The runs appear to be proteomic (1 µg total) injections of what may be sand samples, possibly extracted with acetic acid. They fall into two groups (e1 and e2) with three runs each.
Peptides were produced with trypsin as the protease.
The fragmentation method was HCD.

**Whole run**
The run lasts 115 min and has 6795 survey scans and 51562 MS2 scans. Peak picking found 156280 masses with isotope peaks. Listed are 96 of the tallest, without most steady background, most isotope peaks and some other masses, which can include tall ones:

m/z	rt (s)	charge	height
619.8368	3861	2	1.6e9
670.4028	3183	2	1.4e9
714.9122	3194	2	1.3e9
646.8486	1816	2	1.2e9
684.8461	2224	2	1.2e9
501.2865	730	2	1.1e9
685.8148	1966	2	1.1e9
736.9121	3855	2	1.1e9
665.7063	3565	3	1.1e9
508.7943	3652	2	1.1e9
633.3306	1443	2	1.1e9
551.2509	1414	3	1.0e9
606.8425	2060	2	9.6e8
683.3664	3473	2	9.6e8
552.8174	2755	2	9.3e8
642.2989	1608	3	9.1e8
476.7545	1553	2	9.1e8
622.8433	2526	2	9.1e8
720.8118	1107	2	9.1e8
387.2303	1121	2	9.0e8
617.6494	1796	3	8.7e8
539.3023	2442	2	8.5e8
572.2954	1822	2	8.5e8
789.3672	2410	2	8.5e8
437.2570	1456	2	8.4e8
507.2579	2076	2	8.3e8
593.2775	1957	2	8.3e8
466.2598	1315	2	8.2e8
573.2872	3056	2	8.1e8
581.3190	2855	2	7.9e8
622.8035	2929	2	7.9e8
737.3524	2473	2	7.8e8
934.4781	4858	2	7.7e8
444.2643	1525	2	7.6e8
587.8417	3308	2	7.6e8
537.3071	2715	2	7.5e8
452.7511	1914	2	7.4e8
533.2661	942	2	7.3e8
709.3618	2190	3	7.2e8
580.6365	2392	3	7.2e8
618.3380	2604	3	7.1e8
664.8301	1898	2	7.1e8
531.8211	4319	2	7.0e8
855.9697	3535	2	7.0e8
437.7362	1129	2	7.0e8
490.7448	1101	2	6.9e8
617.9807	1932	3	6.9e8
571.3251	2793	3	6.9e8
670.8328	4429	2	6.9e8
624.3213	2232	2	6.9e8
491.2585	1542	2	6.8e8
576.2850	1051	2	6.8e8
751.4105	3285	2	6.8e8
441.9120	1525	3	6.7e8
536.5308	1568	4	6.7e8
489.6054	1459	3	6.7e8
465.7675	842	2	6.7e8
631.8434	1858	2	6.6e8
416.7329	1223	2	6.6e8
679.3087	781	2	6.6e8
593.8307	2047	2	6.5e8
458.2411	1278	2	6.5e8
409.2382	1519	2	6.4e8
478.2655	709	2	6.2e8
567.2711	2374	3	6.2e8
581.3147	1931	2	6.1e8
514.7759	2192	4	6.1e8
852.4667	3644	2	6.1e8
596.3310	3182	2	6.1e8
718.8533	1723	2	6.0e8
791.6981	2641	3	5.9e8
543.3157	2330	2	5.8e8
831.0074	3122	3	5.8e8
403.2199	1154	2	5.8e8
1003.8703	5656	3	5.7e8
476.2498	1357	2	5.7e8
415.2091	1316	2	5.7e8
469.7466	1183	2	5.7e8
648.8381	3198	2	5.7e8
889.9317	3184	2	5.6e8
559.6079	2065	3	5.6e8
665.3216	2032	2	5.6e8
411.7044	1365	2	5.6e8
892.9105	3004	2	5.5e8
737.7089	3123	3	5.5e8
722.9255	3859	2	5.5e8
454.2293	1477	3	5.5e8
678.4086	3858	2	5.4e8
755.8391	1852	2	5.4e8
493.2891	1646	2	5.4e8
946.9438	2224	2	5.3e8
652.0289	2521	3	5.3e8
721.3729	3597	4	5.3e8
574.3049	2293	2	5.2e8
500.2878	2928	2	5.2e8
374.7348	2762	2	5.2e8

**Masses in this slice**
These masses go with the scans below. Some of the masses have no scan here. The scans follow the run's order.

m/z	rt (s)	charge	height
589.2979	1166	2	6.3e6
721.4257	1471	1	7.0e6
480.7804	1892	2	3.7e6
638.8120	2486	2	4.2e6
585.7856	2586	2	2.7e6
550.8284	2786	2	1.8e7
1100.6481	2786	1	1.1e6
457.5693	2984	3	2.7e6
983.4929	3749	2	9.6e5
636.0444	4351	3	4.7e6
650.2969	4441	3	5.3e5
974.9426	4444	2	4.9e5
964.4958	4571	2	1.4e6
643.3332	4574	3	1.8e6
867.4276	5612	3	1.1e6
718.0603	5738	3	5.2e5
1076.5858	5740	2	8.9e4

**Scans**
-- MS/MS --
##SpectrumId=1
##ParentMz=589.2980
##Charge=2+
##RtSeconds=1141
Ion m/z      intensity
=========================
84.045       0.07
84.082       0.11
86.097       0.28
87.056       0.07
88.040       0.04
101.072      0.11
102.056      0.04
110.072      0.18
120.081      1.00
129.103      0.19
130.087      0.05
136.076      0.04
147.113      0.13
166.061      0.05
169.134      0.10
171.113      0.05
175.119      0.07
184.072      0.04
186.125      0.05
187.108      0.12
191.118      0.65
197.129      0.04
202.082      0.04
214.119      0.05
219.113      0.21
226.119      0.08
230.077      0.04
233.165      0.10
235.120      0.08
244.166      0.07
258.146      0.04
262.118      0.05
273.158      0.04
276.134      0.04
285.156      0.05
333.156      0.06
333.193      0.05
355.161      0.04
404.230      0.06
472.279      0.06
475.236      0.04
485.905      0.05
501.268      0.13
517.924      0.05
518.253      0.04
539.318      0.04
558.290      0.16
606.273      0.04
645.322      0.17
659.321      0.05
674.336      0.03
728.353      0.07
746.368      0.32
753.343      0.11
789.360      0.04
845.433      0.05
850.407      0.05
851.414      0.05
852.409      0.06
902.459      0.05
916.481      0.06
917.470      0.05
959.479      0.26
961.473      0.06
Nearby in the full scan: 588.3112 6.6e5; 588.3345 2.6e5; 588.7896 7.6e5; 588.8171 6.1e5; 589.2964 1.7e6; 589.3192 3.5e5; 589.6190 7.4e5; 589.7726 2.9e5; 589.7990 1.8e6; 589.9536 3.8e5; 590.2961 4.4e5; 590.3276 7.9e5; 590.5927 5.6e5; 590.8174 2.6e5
Hits:
- AFGGVTSGPQEK (99%)
Marked peaks: 147.113: y1+ +K, 501.268: y4+ +PQE, 558.290: y5+ +G, 645.322: y6+ +S, 746.368: y7+ +T, 845.433: y8+ +V, 902.459: y9+ +G, 959.479: y10+ +G, 219.113: b2+ +AF, 276.134: b3+ +G, 333.156: b4+ +G, 129.103: y1-H2O+, 130.087: y1-NH3+, 258.146: y2-H2O+, 728.353: y7-H2O+, 659.321: b8-H2O+, 191.118: a2+, 214.119: int(GGV), 226.119: int(PQ), 262.118: int(FGG), 355.161: int(PQE), 84.045: imm E-H2O, 84.082: imm K-NH3, 101.072: imm Q, 102.056: imm E, 120.081: imm F

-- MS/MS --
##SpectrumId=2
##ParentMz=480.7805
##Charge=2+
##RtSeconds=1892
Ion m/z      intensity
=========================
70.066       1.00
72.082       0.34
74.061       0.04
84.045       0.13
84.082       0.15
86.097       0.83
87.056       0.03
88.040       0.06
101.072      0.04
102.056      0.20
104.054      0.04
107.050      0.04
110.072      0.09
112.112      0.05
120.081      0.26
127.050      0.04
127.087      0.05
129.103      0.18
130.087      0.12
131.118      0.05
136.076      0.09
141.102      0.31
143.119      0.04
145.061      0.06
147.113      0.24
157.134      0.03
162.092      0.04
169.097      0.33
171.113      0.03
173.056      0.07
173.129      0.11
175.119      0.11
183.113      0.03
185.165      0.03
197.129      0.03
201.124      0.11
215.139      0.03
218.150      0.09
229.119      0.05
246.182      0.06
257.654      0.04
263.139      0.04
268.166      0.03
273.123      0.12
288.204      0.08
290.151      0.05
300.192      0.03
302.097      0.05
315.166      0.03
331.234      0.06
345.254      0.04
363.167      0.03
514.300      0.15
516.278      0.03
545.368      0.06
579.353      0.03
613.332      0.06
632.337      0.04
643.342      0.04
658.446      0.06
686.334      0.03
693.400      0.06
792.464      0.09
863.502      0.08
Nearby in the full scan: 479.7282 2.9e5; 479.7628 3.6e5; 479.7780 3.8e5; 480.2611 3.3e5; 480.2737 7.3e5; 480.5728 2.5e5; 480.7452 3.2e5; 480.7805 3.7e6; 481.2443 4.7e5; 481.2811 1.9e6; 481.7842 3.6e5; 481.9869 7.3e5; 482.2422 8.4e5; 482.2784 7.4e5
Hits:
- PAVNTFLAK (99%)
Marked peaks: 147.113: y1+ +K, 218.150: y2+ +A, 331.234: y3+ +L, 579.353: y5+ +TF, 693.400: y6+ +N, 792.464: y7+ +V, 863.502: y8+ +A, 169.097: b2+ +PA, 268.166: b3+ +V, 129.103: y1-H2O+, 130.087: y1-NH3+, 201.124: y2-NH3+, 141.102: a2+, 143.119: int(AV-CO), 171.113: int(AV), 315.166: int(VNT), 363.167: int(NTF), 70.066: imm P, 72.082: imm V, 74.061: imm T, 84.082: imm K-NH3, 86.097: imm L/I, 87.056: imm N, 120.081: imm F

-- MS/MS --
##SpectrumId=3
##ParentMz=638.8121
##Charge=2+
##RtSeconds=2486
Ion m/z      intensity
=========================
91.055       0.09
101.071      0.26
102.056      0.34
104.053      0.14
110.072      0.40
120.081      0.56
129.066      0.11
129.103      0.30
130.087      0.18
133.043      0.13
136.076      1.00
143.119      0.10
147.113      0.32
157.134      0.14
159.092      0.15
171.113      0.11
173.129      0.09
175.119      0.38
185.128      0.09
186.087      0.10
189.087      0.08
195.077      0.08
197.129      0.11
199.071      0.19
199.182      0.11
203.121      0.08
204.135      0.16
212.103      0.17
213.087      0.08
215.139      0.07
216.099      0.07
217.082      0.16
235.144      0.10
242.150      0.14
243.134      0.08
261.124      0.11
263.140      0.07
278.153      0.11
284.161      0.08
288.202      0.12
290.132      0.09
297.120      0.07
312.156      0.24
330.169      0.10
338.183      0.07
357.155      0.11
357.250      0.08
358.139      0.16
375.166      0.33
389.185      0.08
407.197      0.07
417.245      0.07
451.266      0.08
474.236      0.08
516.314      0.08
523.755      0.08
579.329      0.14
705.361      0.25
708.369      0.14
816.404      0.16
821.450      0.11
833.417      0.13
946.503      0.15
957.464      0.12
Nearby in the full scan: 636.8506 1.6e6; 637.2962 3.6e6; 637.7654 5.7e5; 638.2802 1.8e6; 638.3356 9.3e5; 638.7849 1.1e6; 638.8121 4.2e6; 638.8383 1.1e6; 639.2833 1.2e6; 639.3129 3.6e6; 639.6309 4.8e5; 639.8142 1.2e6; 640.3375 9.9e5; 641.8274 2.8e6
Hits: no reliable match

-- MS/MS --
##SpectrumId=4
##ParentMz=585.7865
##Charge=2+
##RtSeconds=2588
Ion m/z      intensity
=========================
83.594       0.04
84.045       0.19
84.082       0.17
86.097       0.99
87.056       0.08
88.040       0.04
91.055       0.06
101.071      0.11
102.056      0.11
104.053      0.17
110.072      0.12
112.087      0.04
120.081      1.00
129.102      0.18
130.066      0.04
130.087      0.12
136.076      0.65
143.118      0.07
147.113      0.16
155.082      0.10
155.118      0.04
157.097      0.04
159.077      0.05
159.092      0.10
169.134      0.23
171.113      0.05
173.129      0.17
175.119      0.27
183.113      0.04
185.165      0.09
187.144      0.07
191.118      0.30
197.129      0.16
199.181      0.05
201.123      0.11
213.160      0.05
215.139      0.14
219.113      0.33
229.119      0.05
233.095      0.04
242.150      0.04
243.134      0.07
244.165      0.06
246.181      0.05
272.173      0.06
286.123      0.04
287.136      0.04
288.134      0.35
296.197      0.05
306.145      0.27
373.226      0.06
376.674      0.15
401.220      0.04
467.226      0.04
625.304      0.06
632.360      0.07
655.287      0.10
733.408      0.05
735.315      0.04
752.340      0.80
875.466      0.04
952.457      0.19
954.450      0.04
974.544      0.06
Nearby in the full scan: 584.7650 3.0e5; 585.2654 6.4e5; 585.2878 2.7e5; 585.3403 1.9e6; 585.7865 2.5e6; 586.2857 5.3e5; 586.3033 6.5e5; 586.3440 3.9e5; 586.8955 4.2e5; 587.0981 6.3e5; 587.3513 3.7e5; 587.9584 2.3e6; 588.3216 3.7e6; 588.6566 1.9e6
Hits:
- FASLPGMYER (99%)
Marked peaks: 175.119: y1+ +R, 467.226: y3+ +YE, 655.287: y5+ +GM, 752.340: y6+ +P, 376.674: y6++, 952.457: y8+ +SL, 219.113: b2+ +FA, 306.145: b3+ +S, 287.136: y2-NH3+, 735.315: y6-NH3+, 288.134: b3-H2O+, 401.220: b4-H2O+, 191.118: a2+, 155.082: int(PG), 159.077: int(AS), 173.129: int(SL-CO), 183.113: int(SL-H2O), 201.123: int(SL), 286.123: int(PGM), 84.045: imm E-H2O, 86.097: imm L/I, 102.056: imm E, 104.053: imm M, 112.087: imm R-NH3, 120.081: imm F, 136.076: imm Y

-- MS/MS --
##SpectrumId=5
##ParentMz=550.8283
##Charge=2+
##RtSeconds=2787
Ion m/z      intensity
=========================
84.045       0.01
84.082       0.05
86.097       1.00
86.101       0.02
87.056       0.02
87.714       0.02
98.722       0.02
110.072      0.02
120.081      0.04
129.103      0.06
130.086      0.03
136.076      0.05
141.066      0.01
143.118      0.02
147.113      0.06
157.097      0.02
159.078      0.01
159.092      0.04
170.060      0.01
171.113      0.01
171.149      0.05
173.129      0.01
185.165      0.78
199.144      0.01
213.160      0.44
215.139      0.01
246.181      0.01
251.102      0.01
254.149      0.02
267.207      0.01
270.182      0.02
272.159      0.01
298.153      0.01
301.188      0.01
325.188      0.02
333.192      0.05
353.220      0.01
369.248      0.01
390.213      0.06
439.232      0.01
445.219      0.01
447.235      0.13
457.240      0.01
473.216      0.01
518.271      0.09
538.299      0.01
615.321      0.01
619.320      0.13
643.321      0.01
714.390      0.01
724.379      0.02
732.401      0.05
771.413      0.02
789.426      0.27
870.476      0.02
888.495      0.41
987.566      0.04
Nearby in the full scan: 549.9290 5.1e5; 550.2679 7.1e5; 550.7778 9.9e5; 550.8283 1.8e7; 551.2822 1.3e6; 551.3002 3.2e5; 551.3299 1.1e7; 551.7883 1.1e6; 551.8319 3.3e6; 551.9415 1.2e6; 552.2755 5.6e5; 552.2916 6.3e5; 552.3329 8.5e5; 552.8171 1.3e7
Hits:
- IVVGLTAGGWK (99%)
Marked peaks: 147.113: y1+ +K, 333.192: y2+ +W, 390.213: y3+ +G, 447.235: y4+ +G, 518.271: y5+ +A, 619.320: y6+ +T, 732.401: y7+ +L, 789.426: y8+ +G, 888.495: y9+ +V, 987.566: y10+ +V, 213.160: b2+ +IV, 369.248: b4+ +VG, 129.103: y1-H2O+, 130.086: y1-NH3+, 714.390: y7-H2O+, 771.413: y8-H2O+, 870.476: y9-H2O+, 185.165: a2+, 143.118: int(GL-CO), 157.097: int(VG), 171.113: int(GL), 171.149: int(VV-CO), 199.144: int(VV), 215.139: int(LT), 254.149: int(GLT-H2O), 270.182: int(VGL), 272.159: int(GLT), 84.082: imm K-NH3, 86.097: imm L/I, 159.092: imm W

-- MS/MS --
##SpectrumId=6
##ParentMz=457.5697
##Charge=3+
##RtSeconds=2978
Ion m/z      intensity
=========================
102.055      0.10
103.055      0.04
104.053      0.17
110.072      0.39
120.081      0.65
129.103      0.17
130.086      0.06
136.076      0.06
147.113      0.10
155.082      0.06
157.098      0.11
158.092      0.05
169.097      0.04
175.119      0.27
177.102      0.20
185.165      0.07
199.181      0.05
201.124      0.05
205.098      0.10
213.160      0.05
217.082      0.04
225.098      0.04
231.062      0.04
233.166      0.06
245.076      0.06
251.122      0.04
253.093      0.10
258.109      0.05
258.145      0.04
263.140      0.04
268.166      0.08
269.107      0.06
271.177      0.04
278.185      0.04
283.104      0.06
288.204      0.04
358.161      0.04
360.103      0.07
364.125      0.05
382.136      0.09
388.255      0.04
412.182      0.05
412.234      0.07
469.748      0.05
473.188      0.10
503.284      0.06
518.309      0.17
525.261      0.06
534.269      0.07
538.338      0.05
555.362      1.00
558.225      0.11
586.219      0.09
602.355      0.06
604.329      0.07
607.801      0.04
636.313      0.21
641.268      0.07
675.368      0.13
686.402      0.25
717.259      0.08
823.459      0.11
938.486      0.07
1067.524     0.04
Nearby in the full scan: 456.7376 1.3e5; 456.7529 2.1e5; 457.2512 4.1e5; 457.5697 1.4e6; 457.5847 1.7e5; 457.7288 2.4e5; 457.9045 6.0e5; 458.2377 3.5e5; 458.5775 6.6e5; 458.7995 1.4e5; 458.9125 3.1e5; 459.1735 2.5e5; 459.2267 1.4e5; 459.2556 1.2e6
Hits:
- VGFEDHMPGLLR (99%)
Marked peaks: 175.119: y1+ +R, 288.204: y2+ +L, 555.362: y5+ +PGL, 278.185: y5++, 686.402: y6+ +M, 823.459: y7+ +H, 412.234: y7++, 938.486: y8+ +D, 469.748: y8++, 1067.524: y9+ +E, 534.269: y9++, 607.801: y10++ +F, 636.313: y11++ +G, 157.098: b2+ +VG, 158.092: y1-NH3+, 271.177: y2-NH3+, 538.338: y5-NH3+, 525.261: y9-H2O++, 129.103: a2+, 155.082: int(PG), 177.102: int(GF-CO), 205.098: int(GF), 217.082: int(ED-CO), 225.098: int(DH-CO), 245.076: int(ED), 253.093: int(DH), 268.166: int(PGL), 269.107: int(HM), 364.125: int(EDH-H2O), 382.136: int(EDH), 102.055: imm E, 104.053: imm M, 110.072: imm H, 120.081: imm F

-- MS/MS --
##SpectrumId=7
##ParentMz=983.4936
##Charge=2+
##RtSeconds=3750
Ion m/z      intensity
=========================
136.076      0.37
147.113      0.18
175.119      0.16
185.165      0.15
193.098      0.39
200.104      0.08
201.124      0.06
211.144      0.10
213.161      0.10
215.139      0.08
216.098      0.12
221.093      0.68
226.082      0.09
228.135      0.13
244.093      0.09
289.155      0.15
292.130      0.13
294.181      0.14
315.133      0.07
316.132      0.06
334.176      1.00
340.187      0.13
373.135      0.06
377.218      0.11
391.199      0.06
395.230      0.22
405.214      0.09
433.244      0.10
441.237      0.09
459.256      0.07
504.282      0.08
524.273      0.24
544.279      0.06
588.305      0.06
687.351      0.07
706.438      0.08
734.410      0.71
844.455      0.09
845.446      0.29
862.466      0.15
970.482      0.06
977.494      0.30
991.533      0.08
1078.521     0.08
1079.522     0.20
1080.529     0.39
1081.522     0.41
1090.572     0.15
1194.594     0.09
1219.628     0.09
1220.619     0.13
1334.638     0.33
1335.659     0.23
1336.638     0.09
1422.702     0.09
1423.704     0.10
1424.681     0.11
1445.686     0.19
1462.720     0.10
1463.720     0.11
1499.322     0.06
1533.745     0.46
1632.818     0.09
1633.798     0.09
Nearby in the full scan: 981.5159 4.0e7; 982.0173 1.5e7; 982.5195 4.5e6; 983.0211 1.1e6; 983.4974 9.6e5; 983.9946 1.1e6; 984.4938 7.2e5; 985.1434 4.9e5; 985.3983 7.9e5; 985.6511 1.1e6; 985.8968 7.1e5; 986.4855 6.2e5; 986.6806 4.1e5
Hits:
- GYLVAQDELDQPLETFK (99%)
Marked peaks: 147.113: y1+ +K, 294.181: y2+ +F, 395.230: y3+ +T, 524.273: y4+ +E, 734.410: y6+ +PL, 862.466: y7+ +Q, 977.494: y8+ +D, 1090.572: y9+ +L, 1219.628: y10+ +E, 1334.638: y11+ +D, 1462.720: y12+ +Q, 1533.745: y13+ +A, 1632.818: y14+ +V, 221.093: b2+ +GY, 334.176: b3+ +L, 433.244: b4+ +V, 504.282: b5+ +A, 377.218: y3-H2O+, 844.455: y7-H2O+, 845.446: y7-NH3+, 1445.686: y12-NH3+, 193.098: a2+, 185.165: int(LV-CO), 200.104: int(AQ), 211.144: int(PL), 213.161: int(LV), 216.098: int(QD-CO), 244.093: int(QD), 315.133: int(AQD), 340.187: int(PLE), 373.135: int(QDE), 441.237: int(PLET), 588.305: int(PLETF), 136.076: imm Y, 1463.720: y12+ M+1

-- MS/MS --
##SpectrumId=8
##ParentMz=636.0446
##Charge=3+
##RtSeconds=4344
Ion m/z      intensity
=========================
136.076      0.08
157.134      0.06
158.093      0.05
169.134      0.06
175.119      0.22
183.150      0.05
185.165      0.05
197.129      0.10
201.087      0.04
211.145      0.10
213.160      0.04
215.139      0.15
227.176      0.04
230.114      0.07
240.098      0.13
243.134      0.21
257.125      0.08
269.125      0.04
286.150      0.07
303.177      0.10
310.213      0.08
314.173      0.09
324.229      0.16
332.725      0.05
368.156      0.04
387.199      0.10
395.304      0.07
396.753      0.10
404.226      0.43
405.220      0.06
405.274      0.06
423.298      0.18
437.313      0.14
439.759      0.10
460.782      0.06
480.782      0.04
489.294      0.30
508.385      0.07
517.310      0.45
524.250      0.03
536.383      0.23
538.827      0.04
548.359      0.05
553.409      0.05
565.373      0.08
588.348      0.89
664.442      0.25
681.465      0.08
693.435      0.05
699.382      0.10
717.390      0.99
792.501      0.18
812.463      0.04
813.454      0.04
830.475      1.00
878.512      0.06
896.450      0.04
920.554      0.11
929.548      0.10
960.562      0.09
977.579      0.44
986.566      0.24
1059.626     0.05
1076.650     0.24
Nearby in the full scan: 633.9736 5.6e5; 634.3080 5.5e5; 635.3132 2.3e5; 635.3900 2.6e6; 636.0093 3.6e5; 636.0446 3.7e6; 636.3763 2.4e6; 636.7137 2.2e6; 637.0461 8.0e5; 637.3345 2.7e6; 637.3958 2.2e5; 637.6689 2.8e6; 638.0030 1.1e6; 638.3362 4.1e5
Hits:
- VPLLLQQQGVLEAITQR (95%)
Marked peaks: 175.119: y1+ +R, 303.177: y2+ +Q, 404.226: y3+ +T, 517.310: y4+ +I, 588.348: y5+ +A, 717.390: y6+ +E, 830.475: y7+ +L, 929.548: y8+ +V, 986.566: y9+ +G, 197.129: b2+ +VP, 310.213: b3+ +L, 423.298: b4+ +L, 536.383: b5+ +L, 664.442: b6+ +Q, 792.501: b7+ +Q, 920.554: b8+ +Q, 977.579: b9+ +G, 1076.650: b10+ +V, 158.093: y1-NH3+, 286.150: y2-NH3+, 387.199: y3-NH3+, 699.382: y6-H2O+, 812.463: y7-H2O+, 813.454: y7-NH3+, 960.562: b9-NH3+, 1059.626: b10-NH3+, 169.134: a2+, 395.304: a4+, 508.385: a5+, 183.150: int(PL-CO), 185.165: int(VL-CO), 201.087: int(EA), 211.145: int(PL), 213.160: int(VL), 215.139: int(IT), 227.176: int(LL), 230.114: int(TQ), 243.134: int(LE), 257.125: int(QQ), 314.173: int(LEA), 324.229: int(PLL), 437.313: int(PLLL), 565.373: int(PLLLQ), 693.435: int(PLLLQQ)

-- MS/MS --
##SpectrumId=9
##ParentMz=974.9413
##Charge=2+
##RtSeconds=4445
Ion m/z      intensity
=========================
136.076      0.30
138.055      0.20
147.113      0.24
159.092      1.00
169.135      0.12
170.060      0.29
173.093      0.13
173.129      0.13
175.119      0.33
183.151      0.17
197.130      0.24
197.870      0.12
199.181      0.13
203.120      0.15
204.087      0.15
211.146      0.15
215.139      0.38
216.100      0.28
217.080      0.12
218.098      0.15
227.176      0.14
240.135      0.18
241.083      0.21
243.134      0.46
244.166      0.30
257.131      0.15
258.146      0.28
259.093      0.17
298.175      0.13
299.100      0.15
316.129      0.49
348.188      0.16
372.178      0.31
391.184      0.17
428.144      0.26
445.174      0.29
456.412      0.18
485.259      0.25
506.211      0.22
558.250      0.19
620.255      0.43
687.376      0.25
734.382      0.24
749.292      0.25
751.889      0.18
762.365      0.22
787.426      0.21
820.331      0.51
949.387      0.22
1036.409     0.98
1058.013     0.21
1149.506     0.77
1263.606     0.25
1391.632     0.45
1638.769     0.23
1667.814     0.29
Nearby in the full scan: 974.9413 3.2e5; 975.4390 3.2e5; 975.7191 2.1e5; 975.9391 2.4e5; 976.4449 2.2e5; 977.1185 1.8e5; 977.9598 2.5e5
Hits:
- LEWEELLSEAENDDEK (95%)
Marked peaks: 147.113: y1+ +K, 391.184: y3+ +DE, 506.211: y4+ +D, 620.255: y5+ +N, 749.292: y6+ +E, 820.331: y7+ +A, 949.387: y8+ +E, 1036.409: y9+ +S, 1149.506: y10+ +L, 1391.632: y12+ +EL, 243.134: b2+ +LE, 558.250: b4+ +WE, 258.146: y2-H2O+, 215.139: a2+, 199.181: int(LL-CO), 227.176: int(LL), 241.083: int(EE-H2O), 259.093: int(EE), 316.129: int(EW), 372.178: int(EEL), 445.174: int(EWE), 485.259: int(EELL), 159.092: imm W

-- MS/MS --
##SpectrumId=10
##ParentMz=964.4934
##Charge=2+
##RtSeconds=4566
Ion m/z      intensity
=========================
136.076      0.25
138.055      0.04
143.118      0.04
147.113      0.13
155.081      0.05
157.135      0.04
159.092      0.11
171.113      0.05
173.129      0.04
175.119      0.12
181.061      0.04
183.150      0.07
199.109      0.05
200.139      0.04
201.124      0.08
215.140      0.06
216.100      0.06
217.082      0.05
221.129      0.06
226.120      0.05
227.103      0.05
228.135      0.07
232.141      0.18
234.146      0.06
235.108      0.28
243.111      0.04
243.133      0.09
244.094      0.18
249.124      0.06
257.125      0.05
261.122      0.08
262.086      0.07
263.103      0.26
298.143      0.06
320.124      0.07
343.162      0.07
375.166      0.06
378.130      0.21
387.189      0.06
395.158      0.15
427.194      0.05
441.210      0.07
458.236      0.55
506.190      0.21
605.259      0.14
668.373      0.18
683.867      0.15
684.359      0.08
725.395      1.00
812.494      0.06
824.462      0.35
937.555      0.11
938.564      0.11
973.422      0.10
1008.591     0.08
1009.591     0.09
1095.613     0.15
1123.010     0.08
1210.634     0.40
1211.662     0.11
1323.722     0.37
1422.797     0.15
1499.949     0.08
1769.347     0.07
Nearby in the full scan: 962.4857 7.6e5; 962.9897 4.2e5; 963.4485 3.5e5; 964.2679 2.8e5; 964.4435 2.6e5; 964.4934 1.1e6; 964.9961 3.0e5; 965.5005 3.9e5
Hits:
- DFDQVLDSALVGPIPEGR (99%)
Marked peaks: 175.119: y1+ +R, 232.141: y2+ +G, 458.236: y4+ +PE, 668.373: y6+ +PI, 725.395: y7+ +G, 824.462: y8+ +V, 937.555: y9+ +L, 1008.591: y10+ +A, 1095.613: y11+ +S, 1210.634: y12+ +D, 1323.722: y13+ +L, 1422.797: y14+ +V, 263.103: b2+ +DF, 378.130: b3+ +D, 506.190: b4+ +Q, 605.259: b5+ +V, 441.210: y4-NH3+, 973.422: b9-H2O+, 235.108: a2+, 155.081: int(GP), 199.109: int(PE-CO), 200.139: int(QV-CO), 216.100: int(DQ-CO), 227.103: int(PE), 228.135: int(QV), 244.094: int(DQ), 343.162: int(DQV), 387.189: int(LDSA), 938.564: y9+ M+1, 1009.591: y10+ M+1

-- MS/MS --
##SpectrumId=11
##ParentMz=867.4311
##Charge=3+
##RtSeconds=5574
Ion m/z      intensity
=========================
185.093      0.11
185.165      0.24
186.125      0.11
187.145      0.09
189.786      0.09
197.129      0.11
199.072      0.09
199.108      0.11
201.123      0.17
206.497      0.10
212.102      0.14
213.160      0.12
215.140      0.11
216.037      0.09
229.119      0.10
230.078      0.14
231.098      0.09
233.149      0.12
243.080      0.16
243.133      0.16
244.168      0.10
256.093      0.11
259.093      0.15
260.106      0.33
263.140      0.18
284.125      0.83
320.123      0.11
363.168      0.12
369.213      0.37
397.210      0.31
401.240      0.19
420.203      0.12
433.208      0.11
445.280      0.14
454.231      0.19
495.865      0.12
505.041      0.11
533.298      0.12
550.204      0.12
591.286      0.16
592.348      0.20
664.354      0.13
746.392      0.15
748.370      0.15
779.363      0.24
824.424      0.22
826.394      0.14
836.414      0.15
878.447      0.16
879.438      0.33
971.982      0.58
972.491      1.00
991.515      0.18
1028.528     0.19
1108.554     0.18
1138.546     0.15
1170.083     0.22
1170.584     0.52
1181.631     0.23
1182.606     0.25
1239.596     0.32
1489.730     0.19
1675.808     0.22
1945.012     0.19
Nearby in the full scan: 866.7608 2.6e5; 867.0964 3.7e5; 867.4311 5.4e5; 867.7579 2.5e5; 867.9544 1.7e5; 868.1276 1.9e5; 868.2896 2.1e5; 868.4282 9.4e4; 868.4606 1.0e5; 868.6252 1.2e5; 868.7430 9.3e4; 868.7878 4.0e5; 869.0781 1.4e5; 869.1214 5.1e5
Hits:
- MQPADIPAVGEHIMNGLYQIMNR via the M+2 peak (90%)
Marked peaks: 420.203: y3+ +MNR, 1108.554: y9+, 1239.596: y10+ +M, 1489.730: y12+ +HI, 1675.808: y14+ +GE, 971.982: y17++ +PAV, 1028.528: y18++ +I, 1170.083: y21++ +PAD, 260.106: b2+ +MQ, 243.080: b2-NH3+, 284.125: int(PAD), 397.210: int(PADI), 454.231: int(PAVGE), 591.286: int(PAVGEH), 972.491: y17++ M+1, 1170.584: y21++ M+1

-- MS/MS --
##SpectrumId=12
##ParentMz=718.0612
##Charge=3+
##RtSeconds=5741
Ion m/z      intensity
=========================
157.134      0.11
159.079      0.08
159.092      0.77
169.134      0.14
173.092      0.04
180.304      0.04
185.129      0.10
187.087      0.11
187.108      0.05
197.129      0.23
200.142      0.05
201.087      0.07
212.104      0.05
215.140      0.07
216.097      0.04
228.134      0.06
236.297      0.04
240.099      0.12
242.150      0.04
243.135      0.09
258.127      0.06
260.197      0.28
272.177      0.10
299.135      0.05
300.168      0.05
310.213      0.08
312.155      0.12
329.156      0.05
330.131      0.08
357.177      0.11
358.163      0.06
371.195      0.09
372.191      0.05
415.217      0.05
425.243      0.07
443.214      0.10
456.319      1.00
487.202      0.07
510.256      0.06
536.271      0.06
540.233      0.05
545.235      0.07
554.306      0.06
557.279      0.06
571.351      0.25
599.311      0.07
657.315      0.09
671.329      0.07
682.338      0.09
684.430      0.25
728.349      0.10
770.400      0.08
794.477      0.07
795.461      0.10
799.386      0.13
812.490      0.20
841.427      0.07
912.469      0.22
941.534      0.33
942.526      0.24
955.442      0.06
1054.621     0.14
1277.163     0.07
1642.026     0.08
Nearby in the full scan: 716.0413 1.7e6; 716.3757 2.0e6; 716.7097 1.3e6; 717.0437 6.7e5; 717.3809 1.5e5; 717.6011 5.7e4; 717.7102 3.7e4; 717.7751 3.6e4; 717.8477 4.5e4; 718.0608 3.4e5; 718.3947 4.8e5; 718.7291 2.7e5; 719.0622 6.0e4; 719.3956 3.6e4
Hits:
- IAEELDVAAWLEQIDPVIK (99%)
Marked peaks: 260.197: y2+ +IK, 456.319: y4+ +PV, 571.351: y5+ +D, 684.430: y6+ +I, 812.490: y7+ +Q, 941.534: y8+ +E, 1054.621: y9+ +L, 185.129: b2+ +IA, 443.214: b4+ +EE, 671.329: b6+ +LD, 770.400: b7+ +V, 841.427: b8+ +A, 912.469: b9+ +A, 794.477: y7-H2O+, 795.461: y7-NH3+, 157.134: a2+, 415.217: a4+, 169.134: int(PV-CO), 173.092: int(AE-CO), 197.129: int(PV), 201.087: int(AE), 215.140: int(EL-CO), 242.150: int(QI), 243.135: int(EL), 310.213: int(PVI), 312.155: int(DPV), 330.131: int(AEE), 357.177: int(QID), 358.163: int(ELD), 371.195: int(LEQ), 425.243: int(IDPV), 487.202: int(EELD), 159.092: imm W

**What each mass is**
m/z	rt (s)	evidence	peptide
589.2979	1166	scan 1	AFGGVTSGPQEK
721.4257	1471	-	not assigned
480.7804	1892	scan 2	PAVNTFLAK
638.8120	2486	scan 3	not assigned
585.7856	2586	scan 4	FASLPGMYER
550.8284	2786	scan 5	IVVGLTAGGWK
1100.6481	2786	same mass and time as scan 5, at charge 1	IVVGLTAGGWK
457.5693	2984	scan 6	VGFEDHMPGLLR
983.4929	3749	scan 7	GYLVAQDELDQPLETFK
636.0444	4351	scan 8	VPLLLQQQGVLEAITQR
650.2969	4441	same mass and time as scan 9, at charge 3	LEWEELLSEAENDDEK
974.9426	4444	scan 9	LEWEELLSEAENDDEK
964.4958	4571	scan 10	DFDQVLDSALVGPIPEGR
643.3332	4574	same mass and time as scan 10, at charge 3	DFDQVLDSALVGPIPEGR
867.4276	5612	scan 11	MQPADIPAVGEHIMNGLYQIMNR via the M+2 peak
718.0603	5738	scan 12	IAEELDVAAWLEQIDPVIK
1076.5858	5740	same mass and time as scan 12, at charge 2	IAEELDVAAWLEQIDPVIK